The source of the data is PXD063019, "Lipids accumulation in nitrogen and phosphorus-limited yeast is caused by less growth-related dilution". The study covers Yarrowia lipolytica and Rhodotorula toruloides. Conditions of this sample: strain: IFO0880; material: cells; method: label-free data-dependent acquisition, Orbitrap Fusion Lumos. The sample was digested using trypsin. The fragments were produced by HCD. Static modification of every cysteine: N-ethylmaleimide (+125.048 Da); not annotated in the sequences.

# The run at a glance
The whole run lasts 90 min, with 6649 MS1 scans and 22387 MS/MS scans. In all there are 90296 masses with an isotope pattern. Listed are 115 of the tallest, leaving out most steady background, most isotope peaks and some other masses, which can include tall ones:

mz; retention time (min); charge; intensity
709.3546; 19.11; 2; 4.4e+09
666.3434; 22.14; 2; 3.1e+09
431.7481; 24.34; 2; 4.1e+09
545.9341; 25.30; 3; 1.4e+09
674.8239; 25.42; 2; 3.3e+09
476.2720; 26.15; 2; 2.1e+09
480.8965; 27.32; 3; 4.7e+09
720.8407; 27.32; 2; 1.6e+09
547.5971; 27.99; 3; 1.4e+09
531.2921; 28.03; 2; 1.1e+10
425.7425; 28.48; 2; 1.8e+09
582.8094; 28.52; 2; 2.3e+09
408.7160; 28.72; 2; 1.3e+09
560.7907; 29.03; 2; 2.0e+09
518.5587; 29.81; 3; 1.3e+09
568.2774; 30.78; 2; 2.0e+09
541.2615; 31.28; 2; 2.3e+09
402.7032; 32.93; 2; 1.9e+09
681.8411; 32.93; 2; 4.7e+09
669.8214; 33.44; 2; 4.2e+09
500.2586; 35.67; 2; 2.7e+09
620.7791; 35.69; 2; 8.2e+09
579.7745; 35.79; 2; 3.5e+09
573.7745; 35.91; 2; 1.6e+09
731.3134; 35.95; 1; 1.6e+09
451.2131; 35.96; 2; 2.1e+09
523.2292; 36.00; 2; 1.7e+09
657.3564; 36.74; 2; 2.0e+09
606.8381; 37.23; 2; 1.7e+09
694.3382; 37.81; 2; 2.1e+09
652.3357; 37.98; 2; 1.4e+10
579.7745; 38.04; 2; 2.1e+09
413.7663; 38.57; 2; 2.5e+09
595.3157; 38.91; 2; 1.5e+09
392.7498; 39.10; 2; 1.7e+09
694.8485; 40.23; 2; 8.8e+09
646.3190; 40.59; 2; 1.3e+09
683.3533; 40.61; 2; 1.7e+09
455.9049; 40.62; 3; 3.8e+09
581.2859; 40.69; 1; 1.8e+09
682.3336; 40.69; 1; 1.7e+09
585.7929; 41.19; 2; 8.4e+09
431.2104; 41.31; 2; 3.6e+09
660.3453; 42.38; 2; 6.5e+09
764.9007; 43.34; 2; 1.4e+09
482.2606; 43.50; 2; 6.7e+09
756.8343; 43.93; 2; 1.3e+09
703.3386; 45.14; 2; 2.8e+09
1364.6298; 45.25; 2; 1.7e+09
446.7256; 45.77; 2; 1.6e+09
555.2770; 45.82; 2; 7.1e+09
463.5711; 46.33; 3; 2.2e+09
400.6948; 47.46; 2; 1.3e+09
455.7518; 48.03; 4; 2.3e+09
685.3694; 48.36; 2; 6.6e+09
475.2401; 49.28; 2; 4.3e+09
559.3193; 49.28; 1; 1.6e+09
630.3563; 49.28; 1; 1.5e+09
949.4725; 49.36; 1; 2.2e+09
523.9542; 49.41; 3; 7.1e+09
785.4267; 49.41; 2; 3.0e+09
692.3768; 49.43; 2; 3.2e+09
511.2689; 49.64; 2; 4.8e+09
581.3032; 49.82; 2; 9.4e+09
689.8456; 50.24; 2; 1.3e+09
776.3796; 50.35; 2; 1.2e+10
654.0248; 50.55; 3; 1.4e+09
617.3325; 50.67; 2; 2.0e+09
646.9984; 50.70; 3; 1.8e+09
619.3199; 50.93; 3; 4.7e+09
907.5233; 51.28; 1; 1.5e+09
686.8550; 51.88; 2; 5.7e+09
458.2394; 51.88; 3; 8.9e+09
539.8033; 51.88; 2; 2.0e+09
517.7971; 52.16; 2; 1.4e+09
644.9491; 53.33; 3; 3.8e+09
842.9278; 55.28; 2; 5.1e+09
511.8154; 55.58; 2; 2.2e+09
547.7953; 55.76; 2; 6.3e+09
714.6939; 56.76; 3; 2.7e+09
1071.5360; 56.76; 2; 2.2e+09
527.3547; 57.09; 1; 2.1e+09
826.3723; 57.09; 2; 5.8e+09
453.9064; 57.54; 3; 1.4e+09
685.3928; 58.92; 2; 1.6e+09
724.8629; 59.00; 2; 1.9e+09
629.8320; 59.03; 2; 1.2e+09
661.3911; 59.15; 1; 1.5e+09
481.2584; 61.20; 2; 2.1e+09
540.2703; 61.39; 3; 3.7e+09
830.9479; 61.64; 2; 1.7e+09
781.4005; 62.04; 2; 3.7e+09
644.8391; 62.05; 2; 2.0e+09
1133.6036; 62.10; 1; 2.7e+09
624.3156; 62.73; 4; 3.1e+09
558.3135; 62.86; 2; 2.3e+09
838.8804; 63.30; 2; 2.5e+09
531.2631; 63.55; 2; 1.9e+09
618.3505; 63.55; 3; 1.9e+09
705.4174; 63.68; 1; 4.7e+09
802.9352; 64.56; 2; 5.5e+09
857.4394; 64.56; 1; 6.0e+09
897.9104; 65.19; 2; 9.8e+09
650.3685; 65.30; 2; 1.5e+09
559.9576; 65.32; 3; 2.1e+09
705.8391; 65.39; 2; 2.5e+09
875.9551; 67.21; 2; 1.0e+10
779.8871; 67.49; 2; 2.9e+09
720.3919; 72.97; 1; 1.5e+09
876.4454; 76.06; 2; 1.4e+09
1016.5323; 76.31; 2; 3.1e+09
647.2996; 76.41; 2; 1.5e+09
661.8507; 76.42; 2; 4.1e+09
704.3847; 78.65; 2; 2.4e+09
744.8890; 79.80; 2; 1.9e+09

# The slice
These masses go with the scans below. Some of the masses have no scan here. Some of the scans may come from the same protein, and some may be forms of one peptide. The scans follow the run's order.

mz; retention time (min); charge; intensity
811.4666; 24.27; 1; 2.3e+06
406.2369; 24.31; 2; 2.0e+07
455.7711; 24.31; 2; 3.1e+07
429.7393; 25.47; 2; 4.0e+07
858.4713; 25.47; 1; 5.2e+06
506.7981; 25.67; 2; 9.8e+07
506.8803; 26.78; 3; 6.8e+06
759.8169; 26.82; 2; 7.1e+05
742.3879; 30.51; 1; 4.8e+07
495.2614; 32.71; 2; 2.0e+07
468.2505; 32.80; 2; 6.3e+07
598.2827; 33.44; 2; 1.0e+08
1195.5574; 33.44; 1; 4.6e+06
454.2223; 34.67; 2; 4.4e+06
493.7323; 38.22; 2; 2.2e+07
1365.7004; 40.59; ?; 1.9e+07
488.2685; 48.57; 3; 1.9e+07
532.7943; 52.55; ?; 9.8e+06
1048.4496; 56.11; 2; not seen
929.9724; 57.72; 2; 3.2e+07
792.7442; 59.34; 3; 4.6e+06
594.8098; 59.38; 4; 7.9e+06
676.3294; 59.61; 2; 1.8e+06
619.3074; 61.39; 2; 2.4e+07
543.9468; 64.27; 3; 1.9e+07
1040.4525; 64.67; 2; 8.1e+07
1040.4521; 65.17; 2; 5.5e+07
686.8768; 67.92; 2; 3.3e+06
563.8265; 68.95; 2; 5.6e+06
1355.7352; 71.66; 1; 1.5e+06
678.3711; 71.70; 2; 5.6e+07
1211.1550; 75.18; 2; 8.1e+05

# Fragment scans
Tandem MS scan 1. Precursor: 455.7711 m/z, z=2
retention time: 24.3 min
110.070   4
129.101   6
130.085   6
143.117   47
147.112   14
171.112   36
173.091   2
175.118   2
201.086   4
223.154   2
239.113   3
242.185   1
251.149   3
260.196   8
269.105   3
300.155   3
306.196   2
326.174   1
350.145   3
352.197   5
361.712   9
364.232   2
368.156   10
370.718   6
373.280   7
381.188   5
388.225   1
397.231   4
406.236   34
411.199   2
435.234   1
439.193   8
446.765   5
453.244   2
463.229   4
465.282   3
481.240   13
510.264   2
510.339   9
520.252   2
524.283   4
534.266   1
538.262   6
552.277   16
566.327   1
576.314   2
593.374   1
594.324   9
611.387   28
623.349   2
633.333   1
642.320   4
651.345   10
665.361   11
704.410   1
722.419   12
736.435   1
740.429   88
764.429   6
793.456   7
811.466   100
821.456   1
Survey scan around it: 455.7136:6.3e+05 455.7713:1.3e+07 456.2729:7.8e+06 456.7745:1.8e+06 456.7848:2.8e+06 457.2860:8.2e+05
Top candidate: VAETHILK (almost certain)
Source protein: Pentafunctional AROM polypeptide (FGENESH: predicted gene_5.443, A0A0K3CEP5)
Peaks accounted for:
110.070	Imm-H
129.101	y1-H2O
130.085	y1-NH3
143.117	a2
147.112	y1
171.112	b2
173.091	internal AE-CO
201.086	internal AE
223.154	internal HI-CO
239.113	internal TH
242.185	y2-H2O
251.149	internal HI
260.196	y2
300.155	b3
306.196	y5++
326.174	b6++
350.145	internal ETH-H2O
352.197	internal THI
361.712	y6-H2O++
364.232	internal HIL
368.156	internal ETH
370.718	y6++
373.280	y3
397.231	y7-H2O++
406.236	y7++
439.193	internal AETH
446.765	prec-H2O++
465.282	internal THIL
481.240	internal ETHI
510.264	a5
510.339	y4
520.252	b5-H2O
538.262	b5
593.374	y5-H2O
611.387	y5
623.349	a6
633.333	b6-H2O
651.345	b6
722.419	y6-H2O
736.435	a7
740.429	y6
764.429	b7
793.456	y7-H2O
811.466	y7

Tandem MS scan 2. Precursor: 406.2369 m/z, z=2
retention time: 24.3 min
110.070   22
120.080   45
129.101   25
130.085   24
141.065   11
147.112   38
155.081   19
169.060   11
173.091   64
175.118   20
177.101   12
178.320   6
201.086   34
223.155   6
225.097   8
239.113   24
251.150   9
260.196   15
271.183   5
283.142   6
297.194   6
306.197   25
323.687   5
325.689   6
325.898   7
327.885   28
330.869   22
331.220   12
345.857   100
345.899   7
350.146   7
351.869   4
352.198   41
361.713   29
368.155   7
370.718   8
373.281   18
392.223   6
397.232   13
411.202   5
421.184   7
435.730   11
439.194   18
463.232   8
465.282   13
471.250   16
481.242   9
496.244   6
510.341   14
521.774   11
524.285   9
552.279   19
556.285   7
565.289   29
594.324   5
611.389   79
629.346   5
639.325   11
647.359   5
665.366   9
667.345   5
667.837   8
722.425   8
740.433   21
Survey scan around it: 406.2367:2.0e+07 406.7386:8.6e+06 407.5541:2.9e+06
Compared with scan 1, the neutral mass is about 99.07 Da lighter. The two peak together, so the shorter may have broken off the longer in the ion source. Shared peaks include that scan's y1, y2, y3, y4, y5, y5++, y6 and y6++. Moved by the same mass: that scan's b3 to 201.086 (b2 here), b5 to 439.194 (b4 here), b6 to 552.279 (b5 here), b7 to 665.366 (b6 here).
Top candidate: AETHILK (almost certain)
Source protein: Pentafunctional AROM polypeptide (FGENESH: predicted gene_5.443, A0A0K3CEP5)
Peaks accounted for:
110.070	Imm-H
129.101	y1-H2O
130.085	y1-NH3
147.112	y1
173.091	a2
201.086	b2
223.155	internal HI-CO
239.113	internal TH
251.150	internal HI
260.196	y2
297.194	y5-H2O++
306.197	y5++
350.146	internal ETH-H2O
352.198	internal THI
361.713	y6-H2O++
368.155	internal ETH
370.718	y6++
373.281	y3
397.232	prec-H2O++
411.202	a4
421.184	b4-H2O
439.194	b4
465.282	internal THIL
481.242	internal ETHI
510.341	y4
524.285	a5
552.279	b5
611.389	y5
647.359	b6-H2O
665.366	b6
722.425	y6-H2O
740.433	y6

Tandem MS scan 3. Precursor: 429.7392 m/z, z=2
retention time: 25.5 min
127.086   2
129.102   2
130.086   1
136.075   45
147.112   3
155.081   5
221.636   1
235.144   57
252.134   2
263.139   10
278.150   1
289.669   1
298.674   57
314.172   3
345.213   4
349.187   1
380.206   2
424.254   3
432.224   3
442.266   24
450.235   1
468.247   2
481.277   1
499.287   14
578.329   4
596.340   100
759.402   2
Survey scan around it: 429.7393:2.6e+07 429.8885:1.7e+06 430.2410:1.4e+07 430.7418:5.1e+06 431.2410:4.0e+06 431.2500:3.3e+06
Top candidate: VYPGPPTK (almost certain)
Source protein: Pentafunctional AROM polypeptide (FGENESH: predicted gene_5.443, A0A0K3CEP5)
Peaks accounted for:
127.086	internal PG-CO
129.102	y1-H2O
130.086	y1-NH3
136.075	Imm-Y
147.112	y1
155.081	internal PG
221.636	y4++
235.144	a2
252.134	internal PGP
263.139	b2
289.669	y6-H2O++
298.674	y6++
345.213	y3
349.187	internal PGPP
380.206	y7++
424.254	y4-H2O
442.266	y4
450.235	internal PGPPT
481.277	y5-H2O
499.287	y5
578.329	y6-H2O
596.340	y6
759.402	y7

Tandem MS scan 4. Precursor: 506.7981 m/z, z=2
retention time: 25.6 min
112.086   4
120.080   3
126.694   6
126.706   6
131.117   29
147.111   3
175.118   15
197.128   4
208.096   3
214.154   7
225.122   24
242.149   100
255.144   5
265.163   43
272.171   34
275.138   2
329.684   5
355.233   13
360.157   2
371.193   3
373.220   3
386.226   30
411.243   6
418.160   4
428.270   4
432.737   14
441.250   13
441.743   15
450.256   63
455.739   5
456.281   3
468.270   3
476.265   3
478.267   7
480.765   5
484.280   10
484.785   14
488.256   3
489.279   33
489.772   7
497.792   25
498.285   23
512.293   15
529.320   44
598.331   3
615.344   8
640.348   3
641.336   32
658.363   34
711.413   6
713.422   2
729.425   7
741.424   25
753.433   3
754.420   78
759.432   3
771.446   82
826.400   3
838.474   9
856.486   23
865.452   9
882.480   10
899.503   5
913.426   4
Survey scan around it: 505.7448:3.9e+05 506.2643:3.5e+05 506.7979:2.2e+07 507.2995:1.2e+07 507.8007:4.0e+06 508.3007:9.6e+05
Top candidate: LQIETRPR (almost certain)
Source protein: Pentafunctional AROM polypeptide (FGENESH: predicted gene_5.443, A0A0K3CEP5)
Peaks accounted for:
112.086	Imm-R-NH3
175.118	y1
214.154	a2
225.122	b2-NH3
242.149	b2
255.144	y2-NH3
265.163	y4++
272.171	y2
329.684	y5++
355.233	b3
371.193	internal QIE
386.226	y6++
411.243	y3-NH3
428.270	y3
441.250	y7-H2O++
441.743	y7-NH3++
450.256	y7++
456.281	a4
484.280	b4
497.792	prec-H2O++
498.285	prec-NH3++
512.293	y4-NH3
529.320	y4
640.348	y5-H2O
641.336	y5-NH3
658.363	y5
741.424	b6
753.433	y6-H2O
754.420	y6-NH3
771.446	y6
838.474	b7
882.480	y7-NH3
899.503	y7

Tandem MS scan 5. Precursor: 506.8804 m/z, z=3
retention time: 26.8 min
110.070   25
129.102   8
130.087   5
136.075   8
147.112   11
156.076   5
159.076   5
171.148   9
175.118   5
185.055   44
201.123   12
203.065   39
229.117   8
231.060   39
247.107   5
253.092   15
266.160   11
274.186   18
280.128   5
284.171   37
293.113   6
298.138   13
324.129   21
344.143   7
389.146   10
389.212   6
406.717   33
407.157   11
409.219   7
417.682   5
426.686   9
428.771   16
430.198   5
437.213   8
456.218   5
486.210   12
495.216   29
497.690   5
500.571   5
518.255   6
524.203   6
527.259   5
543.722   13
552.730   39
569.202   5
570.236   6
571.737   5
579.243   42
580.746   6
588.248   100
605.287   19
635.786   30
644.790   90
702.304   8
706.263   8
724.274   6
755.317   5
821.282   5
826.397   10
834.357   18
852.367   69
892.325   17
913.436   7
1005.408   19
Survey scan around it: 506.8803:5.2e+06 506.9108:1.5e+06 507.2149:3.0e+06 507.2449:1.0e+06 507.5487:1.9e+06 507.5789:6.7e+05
Top candidate: DDLADHPCAGDHK (almost certain)
Source protein: BY PROTMAP: gi|472587754|gb|EMS25250.1| plasma membrane protein [Rhodosporidium toruloides NP11] gi|647398814|emb|CDR43048.1| RHTO0S07e07294g1_1 [Rhodosporidium toruloides] (FGENESH: predicted gene_7.234, A0A0K3CGC3)
Peaks accounted for:
110.070	Imm-H
129.102	y1-H2O
130.087	y1-NH3
147.112	y1
201.123	internal DL-CO
203.065	a2
229.117	internal DL
231.060	b2
253.092	internal DH
266.160	y2-H2O
284.171	y2
324.129	internal ADH
344.143	b3
417.682	y7-H2O++
426.686	y7++
430.198	y11+++
437.213	internal LADH
456.218	y4
486.210	y8-H2O++
495.216	y8++
527.259	y5
543.722	y9-H2O++
552.730	y9++
569.202	internal PCAGD
579.243	y10-H2O++
588.248	y10++
635.786	y11-H2O++
644.790	y11++
702.304	y12++
706.263	internal PCAGDH
755.317	y6
834.357	y7-H2O
852.367	y7

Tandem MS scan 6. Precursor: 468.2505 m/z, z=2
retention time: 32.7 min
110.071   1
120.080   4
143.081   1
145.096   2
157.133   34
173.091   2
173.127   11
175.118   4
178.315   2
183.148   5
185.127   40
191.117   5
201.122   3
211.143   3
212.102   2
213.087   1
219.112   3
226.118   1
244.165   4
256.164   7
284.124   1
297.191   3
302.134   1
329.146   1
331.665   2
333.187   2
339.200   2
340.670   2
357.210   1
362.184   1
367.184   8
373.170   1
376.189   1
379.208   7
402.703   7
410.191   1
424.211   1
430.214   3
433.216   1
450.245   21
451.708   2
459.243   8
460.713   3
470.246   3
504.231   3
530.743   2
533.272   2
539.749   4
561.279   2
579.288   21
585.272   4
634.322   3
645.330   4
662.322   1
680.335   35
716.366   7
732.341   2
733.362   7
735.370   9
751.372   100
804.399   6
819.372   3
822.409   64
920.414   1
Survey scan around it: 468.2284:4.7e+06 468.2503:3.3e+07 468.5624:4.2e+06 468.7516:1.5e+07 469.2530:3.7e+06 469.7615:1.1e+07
Top candidate: IAATEAGFR (almost certain)
Source protein: Pentafunctional AROM polypeptide (FGENESH: predicted gene_5.443, A0A0K3CEP5)
Peaks accounted for:
120.080	Imm-F
143.081	internal AA
145.096	internal AT-CO
157.133	a2
173.091	internal AT
175.118	y1
185.127	b2
256.164	b3
284.124	internal ATE-H2O
302.134	internal ATE
331.665	y6-H2O++
339.200	b4-H2O
340.670	y6++
357.210	b4
362.184	y3-NH3
367.184	y7-H2O++
373.170	internal AATE
376.189	y7++
379.208	y3
402.703	y8-H2O++
433.216	y4-NH3
450.245	y4
459.243	prec-H2O++
561.279	y5-H2O
579.288	y5
662.322	y6-H2O
680.335	y6
733.362	y7-H2O
751.372	y7
804.399	y8-H2O
822.409	y8

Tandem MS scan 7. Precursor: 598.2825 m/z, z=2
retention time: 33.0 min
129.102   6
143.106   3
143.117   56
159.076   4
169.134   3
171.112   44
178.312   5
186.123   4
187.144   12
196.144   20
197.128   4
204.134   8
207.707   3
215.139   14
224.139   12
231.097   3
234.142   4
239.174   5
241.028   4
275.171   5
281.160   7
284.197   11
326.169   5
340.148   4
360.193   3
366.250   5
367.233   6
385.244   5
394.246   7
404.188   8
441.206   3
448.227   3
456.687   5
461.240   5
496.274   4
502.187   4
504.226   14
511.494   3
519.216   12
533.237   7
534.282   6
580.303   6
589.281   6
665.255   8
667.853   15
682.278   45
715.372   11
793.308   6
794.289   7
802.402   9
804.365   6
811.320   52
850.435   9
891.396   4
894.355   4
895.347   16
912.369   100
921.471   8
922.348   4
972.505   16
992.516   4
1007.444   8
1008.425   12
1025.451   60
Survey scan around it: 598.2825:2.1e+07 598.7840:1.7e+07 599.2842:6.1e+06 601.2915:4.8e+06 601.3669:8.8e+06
Top candidate: AVLTEYDRDN (almost certain)
Source protein: Pentafunctional AROM polypeptide (FGENESH: predicted gene_5.443, A0A0K3CEP5)
Peaks accounted for:
143.117	a2
171.112	b2
187.144	internal LT-CO
197.128	internal LT-H2O
215.139	internal LT
231.097	internal TE
284.197	b3
367.233	b4-H2O
385.244	b4
404.188	y3
456.687	y7++
496.274	b5-H2O
502.187	y4-NH3
504.226	y8-H2O++
519.216	y4
589.281	prec-H2O++
665.255	y5-NH3
682.278	y5
793.308	y6-H2O
794.289	y6-NH3
811.320	y6
894.355	y7-H2O
895.347	y7-NH3
912.369	y7
1007.444	y8-H2O
1008.425	y8-NH3
1025.451	y8

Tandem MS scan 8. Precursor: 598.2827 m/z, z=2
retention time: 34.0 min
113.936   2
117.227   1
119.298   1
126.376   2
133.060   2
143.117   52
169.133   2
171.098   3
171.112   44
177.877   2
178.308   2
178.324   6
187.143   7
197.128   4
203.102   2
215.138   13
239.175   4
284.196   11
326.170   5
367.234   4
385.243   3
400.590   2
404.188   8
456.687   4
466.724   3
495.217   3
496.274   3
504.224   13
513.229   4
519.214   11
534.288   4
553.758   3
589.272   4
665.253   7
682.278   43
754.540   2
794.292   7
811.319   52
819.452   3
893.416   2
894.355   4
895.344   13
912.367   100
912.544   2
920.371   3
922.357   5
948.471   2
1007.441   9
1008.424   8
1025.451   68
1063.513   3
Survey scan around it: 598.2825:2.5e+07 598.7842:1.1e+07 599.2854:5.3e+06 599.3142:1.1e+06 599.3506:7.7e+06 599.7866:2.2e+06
The same precursor as scan 7. Recurring here: scan 7's b4, y3, y4, y5, y6, y7, y7++ and y8.
Top candidate: AVLTEYDRDN (almost certain)
Source protein: Pentafunctional AROM polypeptide (FGENESH: predicted gene_5.443, A0A0K3CEP5)
Peaks accounted for:
133.060	y1
143.117	a2
171.112	b2
187.143	internal LT-CO
197.128	internal LT-H2O
215.138	internal LT
284.196	b3
367.234	b4-H2O
385.243	b4
404.188	y3
456.687	y7++
496.274	b5-H2O
504.224	y8-H2O++
513.229	y8++
519.214	y4
553.758	y9-H2O++
589.272	prec-H2O++
665.253	y5-NH3
682.278	y5
794.292	y6-NH3
811.319	y6
894.355	y7-H2O
895.344	y7-NH3
912.367	y7
948.471	b8
1007.441	y8-H2O
1008.424	y8-NH3
1025.451	y8

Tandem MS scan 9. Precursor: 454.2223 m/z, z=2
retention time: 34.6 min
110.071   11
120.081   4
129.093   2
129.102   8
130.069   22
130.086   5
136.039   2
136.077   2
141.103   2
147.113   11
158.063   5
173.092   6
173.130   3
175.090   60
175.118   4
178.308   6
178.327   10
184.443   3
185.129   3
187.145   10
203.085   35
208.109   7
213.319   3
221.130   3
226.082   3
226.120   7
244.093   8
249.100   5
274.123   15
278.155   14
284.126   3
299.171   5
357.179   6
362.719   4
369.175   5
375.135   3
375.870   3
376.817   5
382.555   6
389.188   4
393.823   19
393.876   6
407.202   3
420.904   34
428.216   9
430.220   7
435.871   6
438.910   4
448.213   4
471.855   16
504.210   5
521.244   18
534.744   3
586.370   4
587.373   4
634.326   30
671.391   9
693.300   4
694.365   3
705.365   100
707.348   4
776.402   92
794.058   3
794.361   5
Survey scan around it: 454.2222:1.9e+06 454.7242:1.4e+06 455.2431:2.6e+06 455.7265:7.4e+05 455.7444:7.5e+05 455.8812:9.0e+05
Top candidate: MAALNEMK (almost certain)
Source protein: Pentafunctional AROM polypeptide (FGENESH: predicted gene_5.443, A0A0K3CEP5)
Peaks accounted for:
129.102	y1-H2O
130.086	y1-NH3
147.113	y1
175.090	a2
185.129	internal AL
203.085	b2
226.082	internal NE-H2O
244.093	internal NE
274.123	b3
278.155	y2
299.171	internal ALN
357.179	internal LNE
375.135	internal NEM
389.188	y3-H2O
407.202	y3
428.216	internal ALNE
504.210	y4-NH3
521.244	y4
634.326	y5
705.365	y6
776.402	y7

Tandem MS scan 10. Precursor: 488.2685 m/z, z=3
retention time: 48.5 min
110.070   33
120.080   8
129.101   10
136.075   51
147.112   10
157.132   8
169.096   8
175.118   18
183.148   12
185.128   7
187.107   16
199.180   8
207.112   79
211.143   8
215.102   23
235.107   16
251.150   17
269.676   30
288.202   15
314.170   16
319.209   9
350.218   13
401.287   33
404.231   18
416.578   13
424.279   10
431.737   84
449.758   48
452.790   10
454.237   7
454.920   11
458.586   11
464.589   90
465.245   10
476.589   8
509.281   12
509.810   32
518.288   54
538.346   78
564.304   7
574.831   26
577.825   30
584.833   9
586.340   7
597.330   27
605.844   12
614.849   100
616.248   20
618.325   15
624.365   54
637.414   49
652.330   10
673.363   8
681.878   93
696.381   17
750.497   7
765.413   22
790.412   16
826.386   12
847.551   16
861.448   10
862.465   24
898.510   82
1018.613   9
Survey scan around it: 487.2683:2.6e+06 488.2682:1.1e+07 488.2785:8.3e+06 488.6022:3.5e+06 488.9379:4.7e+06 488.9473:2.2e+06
Top candidate: AYGH[+15.9949]GGGPIVHIIR (highly likely)
Source protein: Pentafunctional AROM polypeptide (FGENESH: predicted gene_5.443, A0A0K3CEP5)
Peaks accounted for:
110.070	Imm-H
136.075	Imm-Y
175.118	y1
183.148	internal PI-CO
207.112	a2
211.143	internal PI
235.107	b2
251.150	internal HI
269.676	y4++
288.202	y2
319.209	y5++
350.218	internal IVH
401.287	y3
424.279	y7++
452.790	y8++
464.589	y13+++
509.810	y10++
538.346	y4
577.825	y11-NH3++
586.340	y11++
614.849	y12++
616.248	b7
637.414	y5
696.381	y13++
750.497	y6
826.386	b9
847.551	y7
1018.613	y10

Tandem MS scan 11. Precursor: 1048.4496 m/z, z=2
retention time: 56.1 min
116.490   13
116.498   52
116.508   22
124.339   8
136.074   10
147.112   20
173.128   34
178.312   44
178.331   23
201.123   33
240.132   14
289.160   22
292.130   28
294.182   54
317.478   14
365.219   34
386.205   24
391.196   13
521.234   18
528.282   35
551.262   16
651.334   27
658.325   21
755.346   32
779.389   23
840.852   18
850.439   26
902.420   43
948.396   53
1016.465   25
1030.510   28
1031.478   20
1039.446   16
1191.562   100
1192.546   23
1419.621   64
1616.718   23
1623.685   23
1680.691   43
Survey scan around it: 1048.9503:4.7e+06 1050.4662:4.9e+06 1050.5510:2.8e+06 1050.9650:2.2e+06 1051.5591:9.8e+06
Top candidate: TVSQGGM[+15.9949]CPDEAQDEIFK (almost certain)
Source protein: Pentafunctional AROM polypeptide (FGENESH: predicted gene_5.443, A0A0K3CEP5)
Peaks accounted for:
147.112	y1
173.128	a2
201.123	b2
294.182	y2
651.334	y5
779.389	y6
840.852	y14++
850.439	y7
948.396	y16++
1039.446	prec-H2O++
1191.562	y10
1419.621	y11
1623.685	y13
1680.691	y14

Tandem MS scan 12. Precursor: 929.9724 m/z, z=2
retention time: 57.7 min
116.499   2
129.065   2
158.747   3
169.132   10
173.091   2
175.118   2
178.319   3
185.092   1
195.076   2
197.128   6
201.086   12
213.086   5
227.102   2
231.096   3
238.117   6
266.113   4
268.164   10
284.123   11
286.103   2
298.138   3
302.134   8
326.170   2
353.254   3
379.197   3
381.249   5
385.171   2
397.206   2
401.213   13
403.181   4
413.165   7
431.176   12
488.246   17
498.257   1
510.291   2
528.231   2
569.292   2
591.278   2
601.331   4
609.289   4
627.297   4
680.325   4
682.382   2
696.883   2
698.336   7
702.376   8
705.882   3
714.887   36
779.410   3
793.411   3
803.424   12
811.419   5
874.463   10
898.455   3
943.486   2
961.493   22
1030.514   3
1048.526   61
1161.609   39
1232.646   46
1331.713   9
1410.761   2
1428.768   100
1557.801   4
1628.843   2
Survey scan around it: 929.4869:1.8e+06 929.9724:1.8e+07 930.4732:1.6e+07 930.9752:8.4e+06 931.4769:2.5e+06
Top candidate: ETAEPVALSSATTLSPER (almost certain)
Source protein: BY PROTMAP: gi|342320789|gb|EGU12728.1| Proteophosphoglycan 5 [Rhodotorula glutinis ATCC 204091] (FGENESH: predicted gene_17.58, A0A0K3CP06)
Peaks accounted for:
169.132	internal PV-CO
173.091	internal TA
175.118	y1
185.092	internal SP
197.128	internal PV
201.086	internal AE
213.086	b2-H2O
227.102	internal EP
231.096	b2
268.164	internal PVA
284.123	b3-H2O
298.138	internal AEP
302.134	b3
326.170	internal EPV
381.249	internal PVAL
397.206	internal AEPV
401.213	y3
403.181	a4
413.165	b4-H2O
431.176	b4
488.246	y4
528.231	b5
601.331	y5
609.289	b6-H2O
627.297	b6
680.325	b7-H2O
698.336	b7
702.376	y6
705.882	y14-H2O++
714.887	y14++
779.410	y15++
793.411	b8-H2O
803.424	y7
811.419	b8
874.463	y8
898.455	b9
943.486	y9-H2O
961.493	y9
1030.514	y10-H2O
1048.526	y10
1161.609	y11
1232.646	y12
1331.713	y13
1410.761	y14-H2O
1428.768	y14
1557.801	y15
1628.843	y16

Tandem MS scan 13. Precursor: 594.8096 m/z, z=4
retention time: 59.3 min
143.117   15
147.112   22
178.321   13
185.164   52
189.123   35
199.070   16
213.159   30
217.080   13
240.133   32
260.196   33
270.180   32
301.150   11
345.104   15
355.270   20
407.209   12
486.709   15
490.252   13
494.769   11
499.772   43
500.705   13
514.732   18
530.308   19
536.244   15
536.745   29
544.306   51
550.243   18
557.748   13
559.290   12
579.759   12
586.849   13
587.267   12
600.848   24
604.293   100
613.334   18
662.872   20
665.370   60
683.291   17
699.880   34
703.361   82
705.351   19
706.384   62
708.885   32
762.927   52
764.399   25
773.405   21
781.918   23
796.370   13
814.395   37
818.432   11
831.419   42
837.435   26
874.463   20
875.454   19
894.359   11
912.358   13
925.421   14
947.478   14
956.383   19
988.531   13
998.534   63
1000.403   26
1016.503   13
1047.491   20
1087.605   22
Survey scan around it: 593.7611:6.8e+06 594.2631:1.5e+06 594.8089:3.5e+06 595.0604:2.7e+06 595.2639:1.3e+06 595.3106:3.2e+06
Top candidate: VLGLPHHYGLIESEQVNDDIK (almost certain)
Source protein: Pentafunctional AROM polypeptide (FGENESH: predicted gene_5.443, A0A0K3CEP5)
Peaks accounted for:
147.112	y1
185.164	a2
199.070	internal ES-H2O
213.159	b2
217.080	internal ES
260.196	y2
270.180	b3
345.104	internal NDD
407.209	y7-H2O++
490.252	y4
544.306	b10++
587.267	y5-NH3
600.848	b11++
604.293	y5
665.370	b12++
699.880	b13-H2O++
703.361	y6
705.351	internal PHHYGL
708.885	b13++
764.399	b14-H2O++
773.405	b14++
814.395	y7-NH3
831.419	y7
837.435	b15++
1047.491	y9
1087.605	b10

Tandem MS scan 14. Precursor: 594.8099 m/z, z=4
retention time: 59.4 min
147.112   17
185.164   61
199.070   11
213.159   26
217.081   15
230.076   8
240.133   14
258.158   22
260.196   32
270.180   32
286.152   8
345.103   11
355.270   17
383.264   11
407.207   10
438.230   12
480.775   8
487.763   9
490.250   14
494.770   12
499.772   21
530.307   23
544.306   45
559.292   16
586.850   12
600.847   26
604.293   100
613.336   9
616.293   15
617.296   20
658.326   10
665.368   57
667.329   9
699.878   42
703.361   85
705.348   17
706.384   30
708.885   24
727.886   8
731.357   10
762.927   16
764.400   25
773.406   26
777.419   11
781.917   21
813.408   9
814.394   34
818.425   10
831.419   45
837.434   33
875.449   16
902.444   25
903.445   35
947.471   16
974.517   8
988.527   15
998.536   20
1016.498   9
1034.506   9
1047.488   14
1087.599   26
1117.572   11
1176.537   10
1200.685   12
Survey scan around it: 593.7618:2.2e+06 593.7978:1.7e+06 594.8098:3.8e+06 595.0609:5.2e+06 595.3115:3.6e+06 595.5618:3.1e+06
Same precursor as scan 13 and at about the same time. Recurring here: that scan's b15++, y1, y2, y4, y5, y6, y7 and y9.
Top candidate: VLGLPHHYGLIESEQVNDDIK (almost certain)
Source protein: Pentafunctional AROM polypeptide (FGENESH: predicted gene_5.443, A0A0K3CEP5)
Peaks accounted for:
147.112	y1
185.164	a2
199.070	internal ES-H2O
213.159	b2
217.081	internal ES
230.076	internal ND
260.196	y2
270.180	b3
345.103	internal NDD
355.270	a4
383.264	b4
407.207	y7-H2O++
487.763	b9++
490.250	y4
544.306	b10++
600.847	b11++
604.293	y5
665.368	b12++
699.878	b13-H2O++
703.361	y6
705.348	internal PHHYGL
708.885	b13++
764.400	b14-H2O++
773.406	b14++
813.408	y7-H2O
814.394	y7-NH3
831.419	y7
837.434	b15++
974.517	b9
1047.488	y9
1087.599	b10
1176.537	y10
1200.685	b11

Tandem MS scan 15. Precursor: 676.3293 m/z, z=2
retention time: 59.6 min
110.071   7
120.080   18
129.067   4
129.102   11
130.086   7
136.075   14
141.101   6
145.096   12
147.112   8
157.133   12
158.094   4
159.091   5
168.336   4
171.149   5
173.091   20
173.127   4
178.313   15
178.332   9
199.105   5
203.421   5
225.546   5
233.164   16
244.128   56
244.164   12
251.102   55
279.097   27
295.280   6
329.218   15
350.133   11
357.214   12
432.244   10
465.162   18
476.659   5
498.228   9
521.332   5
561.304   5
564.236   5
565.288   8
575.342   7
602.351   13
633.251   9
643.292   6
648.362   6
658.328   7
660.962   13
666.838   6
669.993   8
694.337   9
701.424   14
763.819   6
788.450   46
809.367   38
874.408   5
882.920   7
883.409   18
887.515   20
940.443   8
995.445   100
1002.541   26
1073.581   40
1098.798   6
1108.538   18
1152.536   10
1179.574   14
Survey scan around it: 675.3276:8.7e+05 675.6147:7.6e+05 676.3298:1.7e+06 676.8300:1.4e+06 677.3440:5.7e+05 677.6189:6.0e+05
Top candidate: TAAIWDEAEFAK (almost certain)
Source protein: Pentafunctional AROM polypeptide (FGENESH: predicted gene_5.443, A0A0K3CEP5)
Peaks accounted for:
120.080	Imm-F
129.102	y1-H2O
130.086	y1-NH3
145.096	a2
147.112	y1
159.091	Imm-W
173.091	b2
244.128	b3
329.218	a4
357.214	b4
498.228	y8++
565.288	y5
658.328	b6
694.337	y6
809.367	y7
995.445	y8
1108.538	y9
1179.574	y10

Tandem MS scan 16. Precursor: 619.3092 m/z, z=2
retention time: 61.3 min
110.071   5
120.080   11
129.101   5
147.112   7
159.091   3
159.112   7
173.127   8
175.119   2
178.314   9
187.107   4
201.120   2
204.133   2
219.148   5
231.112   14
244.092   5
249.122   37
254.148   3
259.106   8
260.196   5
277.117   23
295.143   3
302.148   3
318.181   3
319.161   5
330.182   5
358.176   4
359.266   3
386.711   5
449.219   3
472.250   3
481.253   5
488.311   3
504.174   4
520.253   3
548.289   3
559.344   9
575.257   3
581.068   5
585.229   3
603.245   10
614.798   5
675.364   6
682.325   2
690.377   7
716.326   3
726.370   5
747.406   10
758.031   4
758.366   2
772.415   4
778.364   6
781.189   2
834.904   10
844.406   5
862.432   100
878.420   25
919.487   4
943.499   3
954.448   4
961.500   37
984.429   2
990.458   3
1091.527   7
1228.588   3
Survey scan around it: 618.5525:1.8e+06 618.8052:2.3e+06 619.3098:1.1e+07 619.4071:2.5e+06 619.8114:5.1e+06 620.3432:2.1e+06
Top candidate: EFVN[+0.9840]GMAEVIK (almost certain)
Source protein: Pentafunctional AROM polypeptide (FGENESH: predicted gene_5.443, A0A0K3CEP5)
Peaks accounted for:
120.080	Imm-F
129.101	y1-H2O
147.112	y1
249.122	a2
259.106	b2-H2O
260.196	y2
277.117	b2
358.176	b3-H2O
359.266	y3
472.250	y9-H2O++
481.253	y9++
488.311	y4
559.344	y5
690.377	y6
747.406	y7
862.432	y8
943.499	y9-H2O
961.500	y9

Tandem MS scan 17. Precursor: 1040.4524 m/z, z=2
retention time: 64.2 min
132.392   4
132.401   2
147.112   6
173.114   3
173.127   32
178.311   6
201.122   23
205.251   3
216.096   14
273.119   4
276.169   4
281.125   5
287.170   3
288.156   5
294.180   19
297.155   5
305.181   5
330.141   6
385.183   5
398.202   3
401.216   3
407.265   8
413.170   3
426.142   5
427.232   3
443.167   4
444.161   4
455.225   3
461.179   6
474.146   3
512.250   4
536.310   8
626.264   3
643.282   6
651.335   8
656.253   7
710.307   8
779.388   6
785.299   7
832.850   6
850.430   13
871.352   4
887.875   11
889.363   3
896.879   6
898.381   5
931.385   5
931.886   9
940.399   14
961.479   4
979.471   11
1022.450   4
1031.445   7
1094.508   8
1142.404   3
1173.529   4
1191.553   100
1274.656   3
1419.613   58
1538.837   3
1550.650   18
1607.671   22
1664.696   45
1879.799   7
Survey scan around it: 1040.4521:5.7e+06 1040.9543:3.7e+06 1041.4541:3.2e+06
Compared with scan 11, the neutral mass is about 15.99 Da lighter. The peaks in common include scan 11's b2, y1, y2, y5, y6, y7, y10 and y11. Shifted by that mass, divided by the ion's charge: scan 11's y13 to 1607.671, y14 to 1664.696, y14++ to 832.850, y16++ to 940.399.
Top candidate: TVSQGGMCPDEAQDEIFK (almost certain)
Source protein: Pentafunctional AROM polypeptide (FGENESH: predicted gene_5.443, A0A0K3CEP5)
Peaks accounted for:
147.112	y1
173.127	a2
201.122	b2
216.096	internal SQ
273.119	internal SQG
276.169	y2-H2O
288.156	b3
294.180	y2
330.141	internal SQGG
398.202	b4-H2O
407.265	y3
413.170	internal PDEA
455.225	b5-H2O
474.146	internal GGMC
512.250	b6-H2O
536.310	y4
643.282	b7-H2O
651.335	y5
656.253	internal PDEAQD
710.307	y11++
779.388	y6
832.850	y14++
850.430	y7
871.352	b8-H2O
887.875	y15-H2O++
889.363	b8
896.879	y15++
931.385	y16-H2O++
931.886	y16-NH3++
940.399	y16++
979.471	y8
1031.445	prec-H2O++
1094.508	y9
1173.529	y10-H2O
1191.553	y10
1419.613	y11
1550.650	y12
1607.671	y13
1664.696	y14
1879.799	y16

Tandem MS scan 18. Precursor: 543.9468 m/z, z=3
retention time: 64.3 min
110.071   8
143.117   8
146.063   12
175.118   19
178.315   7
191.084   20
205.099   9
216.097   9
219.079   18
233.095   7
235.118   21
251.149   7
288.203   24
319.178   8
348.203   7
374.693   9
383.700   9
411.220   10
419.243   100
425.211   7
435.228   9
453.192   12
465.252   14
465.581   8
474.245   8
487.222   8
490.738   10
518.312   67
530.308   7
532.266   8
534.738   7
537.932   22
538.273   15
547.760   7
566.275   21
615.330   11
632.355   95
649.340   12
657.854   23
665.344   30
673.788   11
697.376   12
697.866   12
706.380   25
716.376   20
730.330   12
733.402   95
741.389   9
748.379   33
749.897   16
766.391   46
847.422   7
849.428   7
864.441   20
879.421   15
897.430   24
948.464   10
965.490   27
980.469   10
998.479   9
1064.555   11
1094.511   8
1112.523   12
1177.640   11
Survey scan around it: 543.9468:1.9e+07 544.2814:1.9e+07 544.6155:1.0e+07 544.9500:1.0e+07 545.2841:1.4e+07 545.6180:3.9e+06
Top candidate: MSPHLVTMTNVMLR (almost certain)
Source protein: BY PROTMAP: gi|472587754|gb|EMS25250.1| plasma membrane protein [Rhodosporidium toruloides NP11] gi|647398814|emb|CDR43048.1| RHTO0S07e07294g1_1 [Rhodosporidium toruloides] (FGENESH: predicted gene_7.234, A0A0K3CGC3)
Peaks accounted for:
110.071	Imm-H
175.118	y1
191.084	a2
205.099	internal TM-CO
216.097	internal TN
219.079	b2
233.095	internal TM
235.118	internal PH
251.149	y4-NH3++
288.203	y2
348.203	internal PHL
374.693	b7-H2O++
383.700	b7++
419.243	y3
453.192	b4
474.245	y8-H2O++
490.738	b9-H2O++
518.312	y4
538.273	prec-NH3+++
547.760	b10-H2O++
566.275	b5
615.330	y5-NH3
632.355	y5
649.340	y11-NH3++
657.854	y11++
665.344	b6
697.376	y12-H2O++
697.866	y12-NH3++
706.380	y12++
716.376	y6-NH3
733.402	y6
741.389	y13-NH3++
748.379	b7-H2O
749.897	y13++
766.391	b7
847.422	y7-NH3
864.441	y7
879.421	b8-H2O
897.430	b8
948.464	y8-NH3
965.490	y8
980.469	b9-H2O
998.479	b9
1064.555	y9
1094.511	b10-H2O
1112.523	b10
1177.640	y10

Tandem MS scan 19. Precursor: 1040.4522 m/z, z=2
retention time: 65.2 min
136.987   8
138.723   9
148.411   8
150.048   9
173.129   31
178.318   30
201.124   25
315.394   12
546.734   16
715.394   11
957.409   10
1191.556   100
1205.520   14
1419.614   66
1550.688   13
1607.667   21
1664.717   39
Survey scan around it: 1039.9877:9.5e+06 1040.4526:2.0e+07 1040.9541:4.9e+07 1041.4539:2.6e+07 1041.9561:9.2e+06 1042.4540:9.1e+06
The same precursor as scan 17. Shared peaks include that scan's b2, y10, y11, y13 and y14.
Top candidate: TVSQGGMCPDEAQDEIFK (highly likely)
Source protein: Pentafunctional AROM polypeptide (FGENESH: predicted gene_5.443, A0A0K3CEP5)
Peaks accounted for:
173.129	a2
201.124	b2
1191.556	y10
1419.614	y11
1607.667	y13
1664.717	y14

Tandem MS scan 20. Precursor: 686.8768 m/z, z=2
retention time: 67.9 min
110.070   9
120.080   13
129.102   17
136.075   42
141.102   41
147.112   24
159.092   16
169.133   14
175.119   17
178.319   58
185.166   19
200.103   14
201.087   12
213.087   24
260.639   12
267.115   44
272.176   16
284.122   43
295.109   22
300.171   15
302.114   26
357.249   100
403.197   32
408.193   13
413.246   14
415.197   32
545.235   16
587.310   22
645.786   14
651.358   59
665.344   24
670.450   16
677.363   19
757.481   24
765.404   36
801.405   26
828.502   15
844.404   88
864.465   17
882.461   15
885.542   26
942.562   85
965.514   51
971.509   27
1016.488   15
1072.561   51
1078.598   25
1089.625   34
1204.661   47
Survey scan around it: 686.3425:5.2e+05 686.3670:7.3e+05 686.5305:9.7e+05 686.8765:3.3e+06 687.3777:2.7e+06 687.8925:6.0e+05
Top candidate: APDFGGASVTIPLK (almost certain)
Source protein: Pentafunctional AROM polypeptide (FGENESH: predicted gene_5.443, A0A0K3CEP5)
Peaks accounted for:
120.080	Imm-F
129.102	y1-H2O
141.102	a2
147.112	y1
284.122	b3
357.249	y3
545.235	b6
651.358	y13++
670.450	y6
757.481	y7
885.542	y9
942.562	y10
1089.625	y11
1204.661	y12

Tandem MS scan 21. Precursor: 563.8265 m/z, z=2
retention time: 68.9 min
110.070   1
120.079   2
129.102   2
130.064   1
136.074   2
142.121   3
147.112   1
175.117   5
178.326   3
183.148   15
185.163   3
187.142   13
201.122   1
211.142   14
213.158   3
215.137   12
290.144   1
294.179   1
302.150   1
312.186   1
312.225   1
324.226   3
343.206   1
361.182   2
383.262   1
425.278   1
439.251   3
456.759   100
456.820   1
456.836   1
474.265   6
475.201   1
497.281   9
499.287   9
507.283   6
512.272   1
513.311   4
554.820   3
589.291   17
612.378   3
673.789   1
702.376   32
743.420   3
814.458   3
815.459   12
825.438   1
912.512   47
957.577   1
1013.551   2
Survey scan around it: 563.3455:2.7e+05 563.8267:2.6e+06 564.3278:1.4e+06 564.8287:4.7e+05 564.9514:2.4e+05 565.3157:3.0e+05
Top candidate: ITPLIDLADR (almost certain)
Source protein: Pentafunctional AROM polypeptide (FGENESH: predicted gene_5.443, A0A0K3CEP5)
Peaks accounted for:
175.117	y1
183.148	internal PL-CO
187.142	a2
211.142	internal PL
215.137	b2
290.144	y2
294.179	b3-H2O
324.226	internal PLI
361.182	y3
425.278	b4
439.251	internal PLID
456.759	y8++
474.265	y4
507.283	y9++
554.820	prec-H2O++
589.291	y5
702.376	y6
815.459	y7
912.512	y8
1013.551	y9

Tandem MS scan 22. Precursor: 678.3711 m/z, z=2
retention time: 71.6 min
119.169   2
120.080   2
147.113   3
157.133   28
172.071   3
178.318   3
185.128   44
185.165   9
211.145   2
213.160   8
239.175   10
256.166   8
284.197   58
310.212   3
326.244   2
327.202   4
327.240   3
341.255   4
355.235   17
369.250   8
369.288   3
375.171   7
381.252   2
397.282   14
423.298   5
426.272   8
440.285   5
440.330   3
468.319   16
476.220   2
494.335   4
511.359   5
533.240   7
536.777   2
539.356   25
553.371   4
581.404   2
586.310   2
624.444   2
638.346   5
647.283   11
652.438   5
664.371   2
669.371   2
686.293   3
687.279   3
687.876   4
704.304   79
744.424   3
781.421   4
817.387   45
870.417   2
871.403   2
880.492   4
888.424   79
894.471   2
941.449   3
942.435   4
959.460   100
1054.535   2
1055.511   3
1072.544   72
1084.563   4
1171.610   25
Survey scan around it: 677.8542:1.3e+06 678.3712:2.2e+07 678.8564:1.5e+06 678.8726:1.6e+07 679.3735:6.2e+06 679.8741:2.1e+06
Top candidate: ALVLAALGNGTCK (almost certain)
Source protein: Pentafunctional AROM polypeptide (FGENESH: predicted gene_5.443, A0A0K3CEP5)
Peaks accounted for:
147.113	y1
157.133	a2
172.071	internal GN
185.128	b2
185.165	internal LV-CO
213.160	internal LV
256.166	internal LAA
284.197	b3
326.244	internal LVL
355.235	internal VLAA
369.250	internal LAAL
369.288	a4
375.171	y2
397.282	b4
468.319	b5
476.220	y3
511.359	a6
533.240	y4
536.777	y10++
539.356	b6
586.310	y11++
624.444	a7
647.283	y5
652.438	b7
669.371	prec-H2O++
686.293	y6-H2O
687.279	y6-NH3
704.304	y6
817.387	y7
870.417	y8-H2O
871.403	y8-NH3
888.424	y8
941.449	y9-H2O
942.435	y9-NH3
959.460	y9
1054.535	y10-H2O
1055.511	y10-NH3
1072.544	y10
1171.610	y11

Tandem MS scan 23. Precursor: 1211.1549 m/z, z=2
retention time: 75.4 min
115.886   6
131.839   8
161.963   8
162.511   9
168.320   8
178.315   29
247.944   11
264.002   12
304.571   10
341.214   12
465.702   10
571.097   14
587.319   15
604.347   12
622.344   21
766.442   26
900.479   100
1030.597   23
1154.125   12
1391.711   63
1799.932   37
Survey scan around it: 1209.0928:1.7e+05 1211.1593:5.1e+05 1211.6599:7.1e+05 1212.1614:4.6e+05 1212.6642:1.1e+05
Top candidate: NPPISLPPTIPPGSATDPQLSPPK (about even)
Source protein: BY PROTMAP: gi|342320789|gb|EGU12728.1| Proteophosphoglycan 5 [Rhodotorula glutinis ATCC 204091] (FGENESH: predicted gene_17.58, A0A0K3CP06), if the peptide is right
Peaks accounted for:
341.214	y3
604.347	b6-H2O
622.344	b6
766.442	y7
900.479	y18++
1030.597	b10
1154.125	y23++
1391.711	y14
1799.932	y18

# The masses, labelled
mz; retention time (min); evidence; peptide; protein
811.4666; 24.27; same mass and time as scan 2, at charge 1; AETHILK; Pentafunctional AROM polypeptide (A0A0K3CEP5)
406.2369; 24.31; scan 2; AETHILK; Pentafunctional AROM polypeptide (A0A0K3CEP5)
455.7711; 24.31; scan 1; VAETHILK; Pentafunctional AROM polypeptide (A0A0K3CEP5)
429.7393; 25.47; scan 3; VYPGPPTK; Pentafunctional AROM polypeptide (A0A0K3CEP5)
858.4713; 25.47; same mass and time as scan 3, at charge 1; VYPGPPTK; Pentafunctional AROM polypeptide (A0A0K3CEP5)
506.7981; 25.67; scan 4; LQIETRPR; Pentafunctional AROM polypeptide (A0A0K3CEP5)
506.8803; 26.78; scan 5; DDLADHPCAGDHK; BY PROTMAP: gi|472587754|gb|EMS25250.1| plasma membrane protein [Rhodosporidium toruloides NP11] gi|647398814|emb|CDR43048.1| RHTO0S07e07294g1_1 [Rhodosporidium toruloides] (A0A0K3CGC3)
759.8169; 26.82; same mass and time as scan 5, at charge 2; DDLADHPCAGDHK; BY PROTMAP: gi|472587754|gb|EMS25250.1| plasma membrane protein [Rhodosporidium toruloides NP11] gi|647398814|emb|CDR43048.1| RHTO0S07e07294g1_1 [Rhodosporidium toruloides] (A0A0K3CGC3)
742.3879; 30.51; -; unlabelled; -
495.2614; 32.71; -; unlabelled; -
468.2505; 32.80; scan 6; IAATEAGFR; Pentafunctional AROM polypeptide (A0A0K3CEP5)
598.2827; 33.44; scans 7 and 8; AVLTEYDRDN; Pentafunctional AROM polypeptide (A0A0K3CEP5)
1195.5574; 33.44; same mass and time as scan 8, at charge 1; AVLTEYDRDN; Pentafunctional AROM polypeptide (A0A0K3CEP5)
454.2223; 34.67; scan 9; MAALNEMK; Pentafunctional AROM polypeptide (A0A0K3CEP5)
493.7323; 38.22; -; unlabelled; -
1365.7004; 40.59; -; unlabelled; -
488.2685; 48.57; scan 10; AYGH[+15.9949]GGGPIVHIIR; Pentafunctional AROM polypeptide (A0A0K3CEP5)
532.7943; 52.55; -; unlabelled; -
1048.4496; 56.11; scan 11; TVSQGGM[+15.9949]CPDEAQDEIFK; Pentafunctional AROM polypeptide (A0A0K3CEP5)
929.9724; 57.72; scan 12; ETAEPVALSSATTLSPER; BY PROTMAP: gi|342320789|gb|EGU12728.1| Proteophosphoglycan 5 [Rhodotorula glutinis ATCC 204091] (A0A0K3CP06)
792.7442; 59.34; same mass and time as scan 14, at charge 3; VLGLPHHYGLIESEQVNDDIK; Pentafunctional AROM polypeptide (A0A0K3CEP5)
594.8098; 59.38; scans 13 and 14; VLGLPHHYGLIESEQVNDDIK; Pentafunctional AROM polypeptide (A0A0K3CEP5)
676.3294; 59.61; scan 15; TAAIWDEAEFAK; Pentafunctional AROM polypeptide (A0A0K3CEP5)
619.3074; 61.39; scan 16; EFVN[+0.9840]GMAEVIK; Pentafunctional AROM polypeptide (A0A0K3CEP5)
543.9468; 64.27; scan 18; MSPHLVTMTNVMLR; BY PROTMAP: gi|472587754|gb|EMS25250.1| plasma membrane protein [Rhodosporidium toruloides NP11] gi|647398814|emb|CDR43048.1| RHTO0S07e07294g1_1 [Rhodosporidium toruloides] (A0A0K3CGC3)
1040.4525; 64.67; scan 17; TVSQGGMCPDEAQDEIFK; Pentafunctional AROM polypeptide (A0A0K3CEP5)
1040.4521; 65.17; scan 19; TVSQGGMCPDEAQDEIFK; Pentafunctional AROM polypeptide (A0A0K3CEP5)
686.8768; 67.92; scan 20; APDFGGASVTIPLK; Pentafunctional AROM polypeptide (A0A0K3CEP5)
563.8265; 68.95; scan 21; ITPLIDLADR; Pentafunctional AROM polypeptide (A0A0K3CEP5)
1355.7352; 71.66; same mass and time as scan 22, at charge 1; ALVLAALGNGTCK; Pentafunctional AROM polypeptide (A0A0K3CEP5)
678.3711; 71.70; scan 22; ALVLAALGNGTCK; Pentafunctional AROM polypeptide (A0A0K3CEP5)
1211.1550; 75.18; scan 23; NPPISLPPTIPPGSATDPQLSPPK (uncertain); BY PROTMAP: gi|342320789|gb|EGU12728.1| Proteophosphoglycan 5 [Rhodotorula glutinis ATCC 204091] (A0A0K3CP06), if the peptide is right

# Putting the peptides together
- Scans 1, 2, 3, 4, 6, 7, 8, 9, 10, 11, 13, 14, 15, 16, 17, 19, 20, 21 and 22: 15 peptides of Pentafunctional AROM polypeptide (FGENESH: predicted gene_5.443, A0A0K3CEP5). These scans cover residues 69-76, 190-212, 406-413, 430-442, 456-463, 562-570, 953-960, 990-1003, 1179-1196, 1369-1389, 1394-1407, 1580-1589 and 1626-1635 of its 1635 residues.
- Scans 5 and 18: 2 peptides of BY PROTMAP: gi|472587754|gb|EMS25250.1| plasma membrane protein [Rhodosporidium toruloides NP11] gi|647398814|emb|CDR43048.1| RHTO0S07e07294g1_1 [Rhodosporidium toruloides] (FGENESH: predicted gene_7.234, A0A0K3CGC3). These scans cover residues 103-116 and 531-543 of its 698 residues.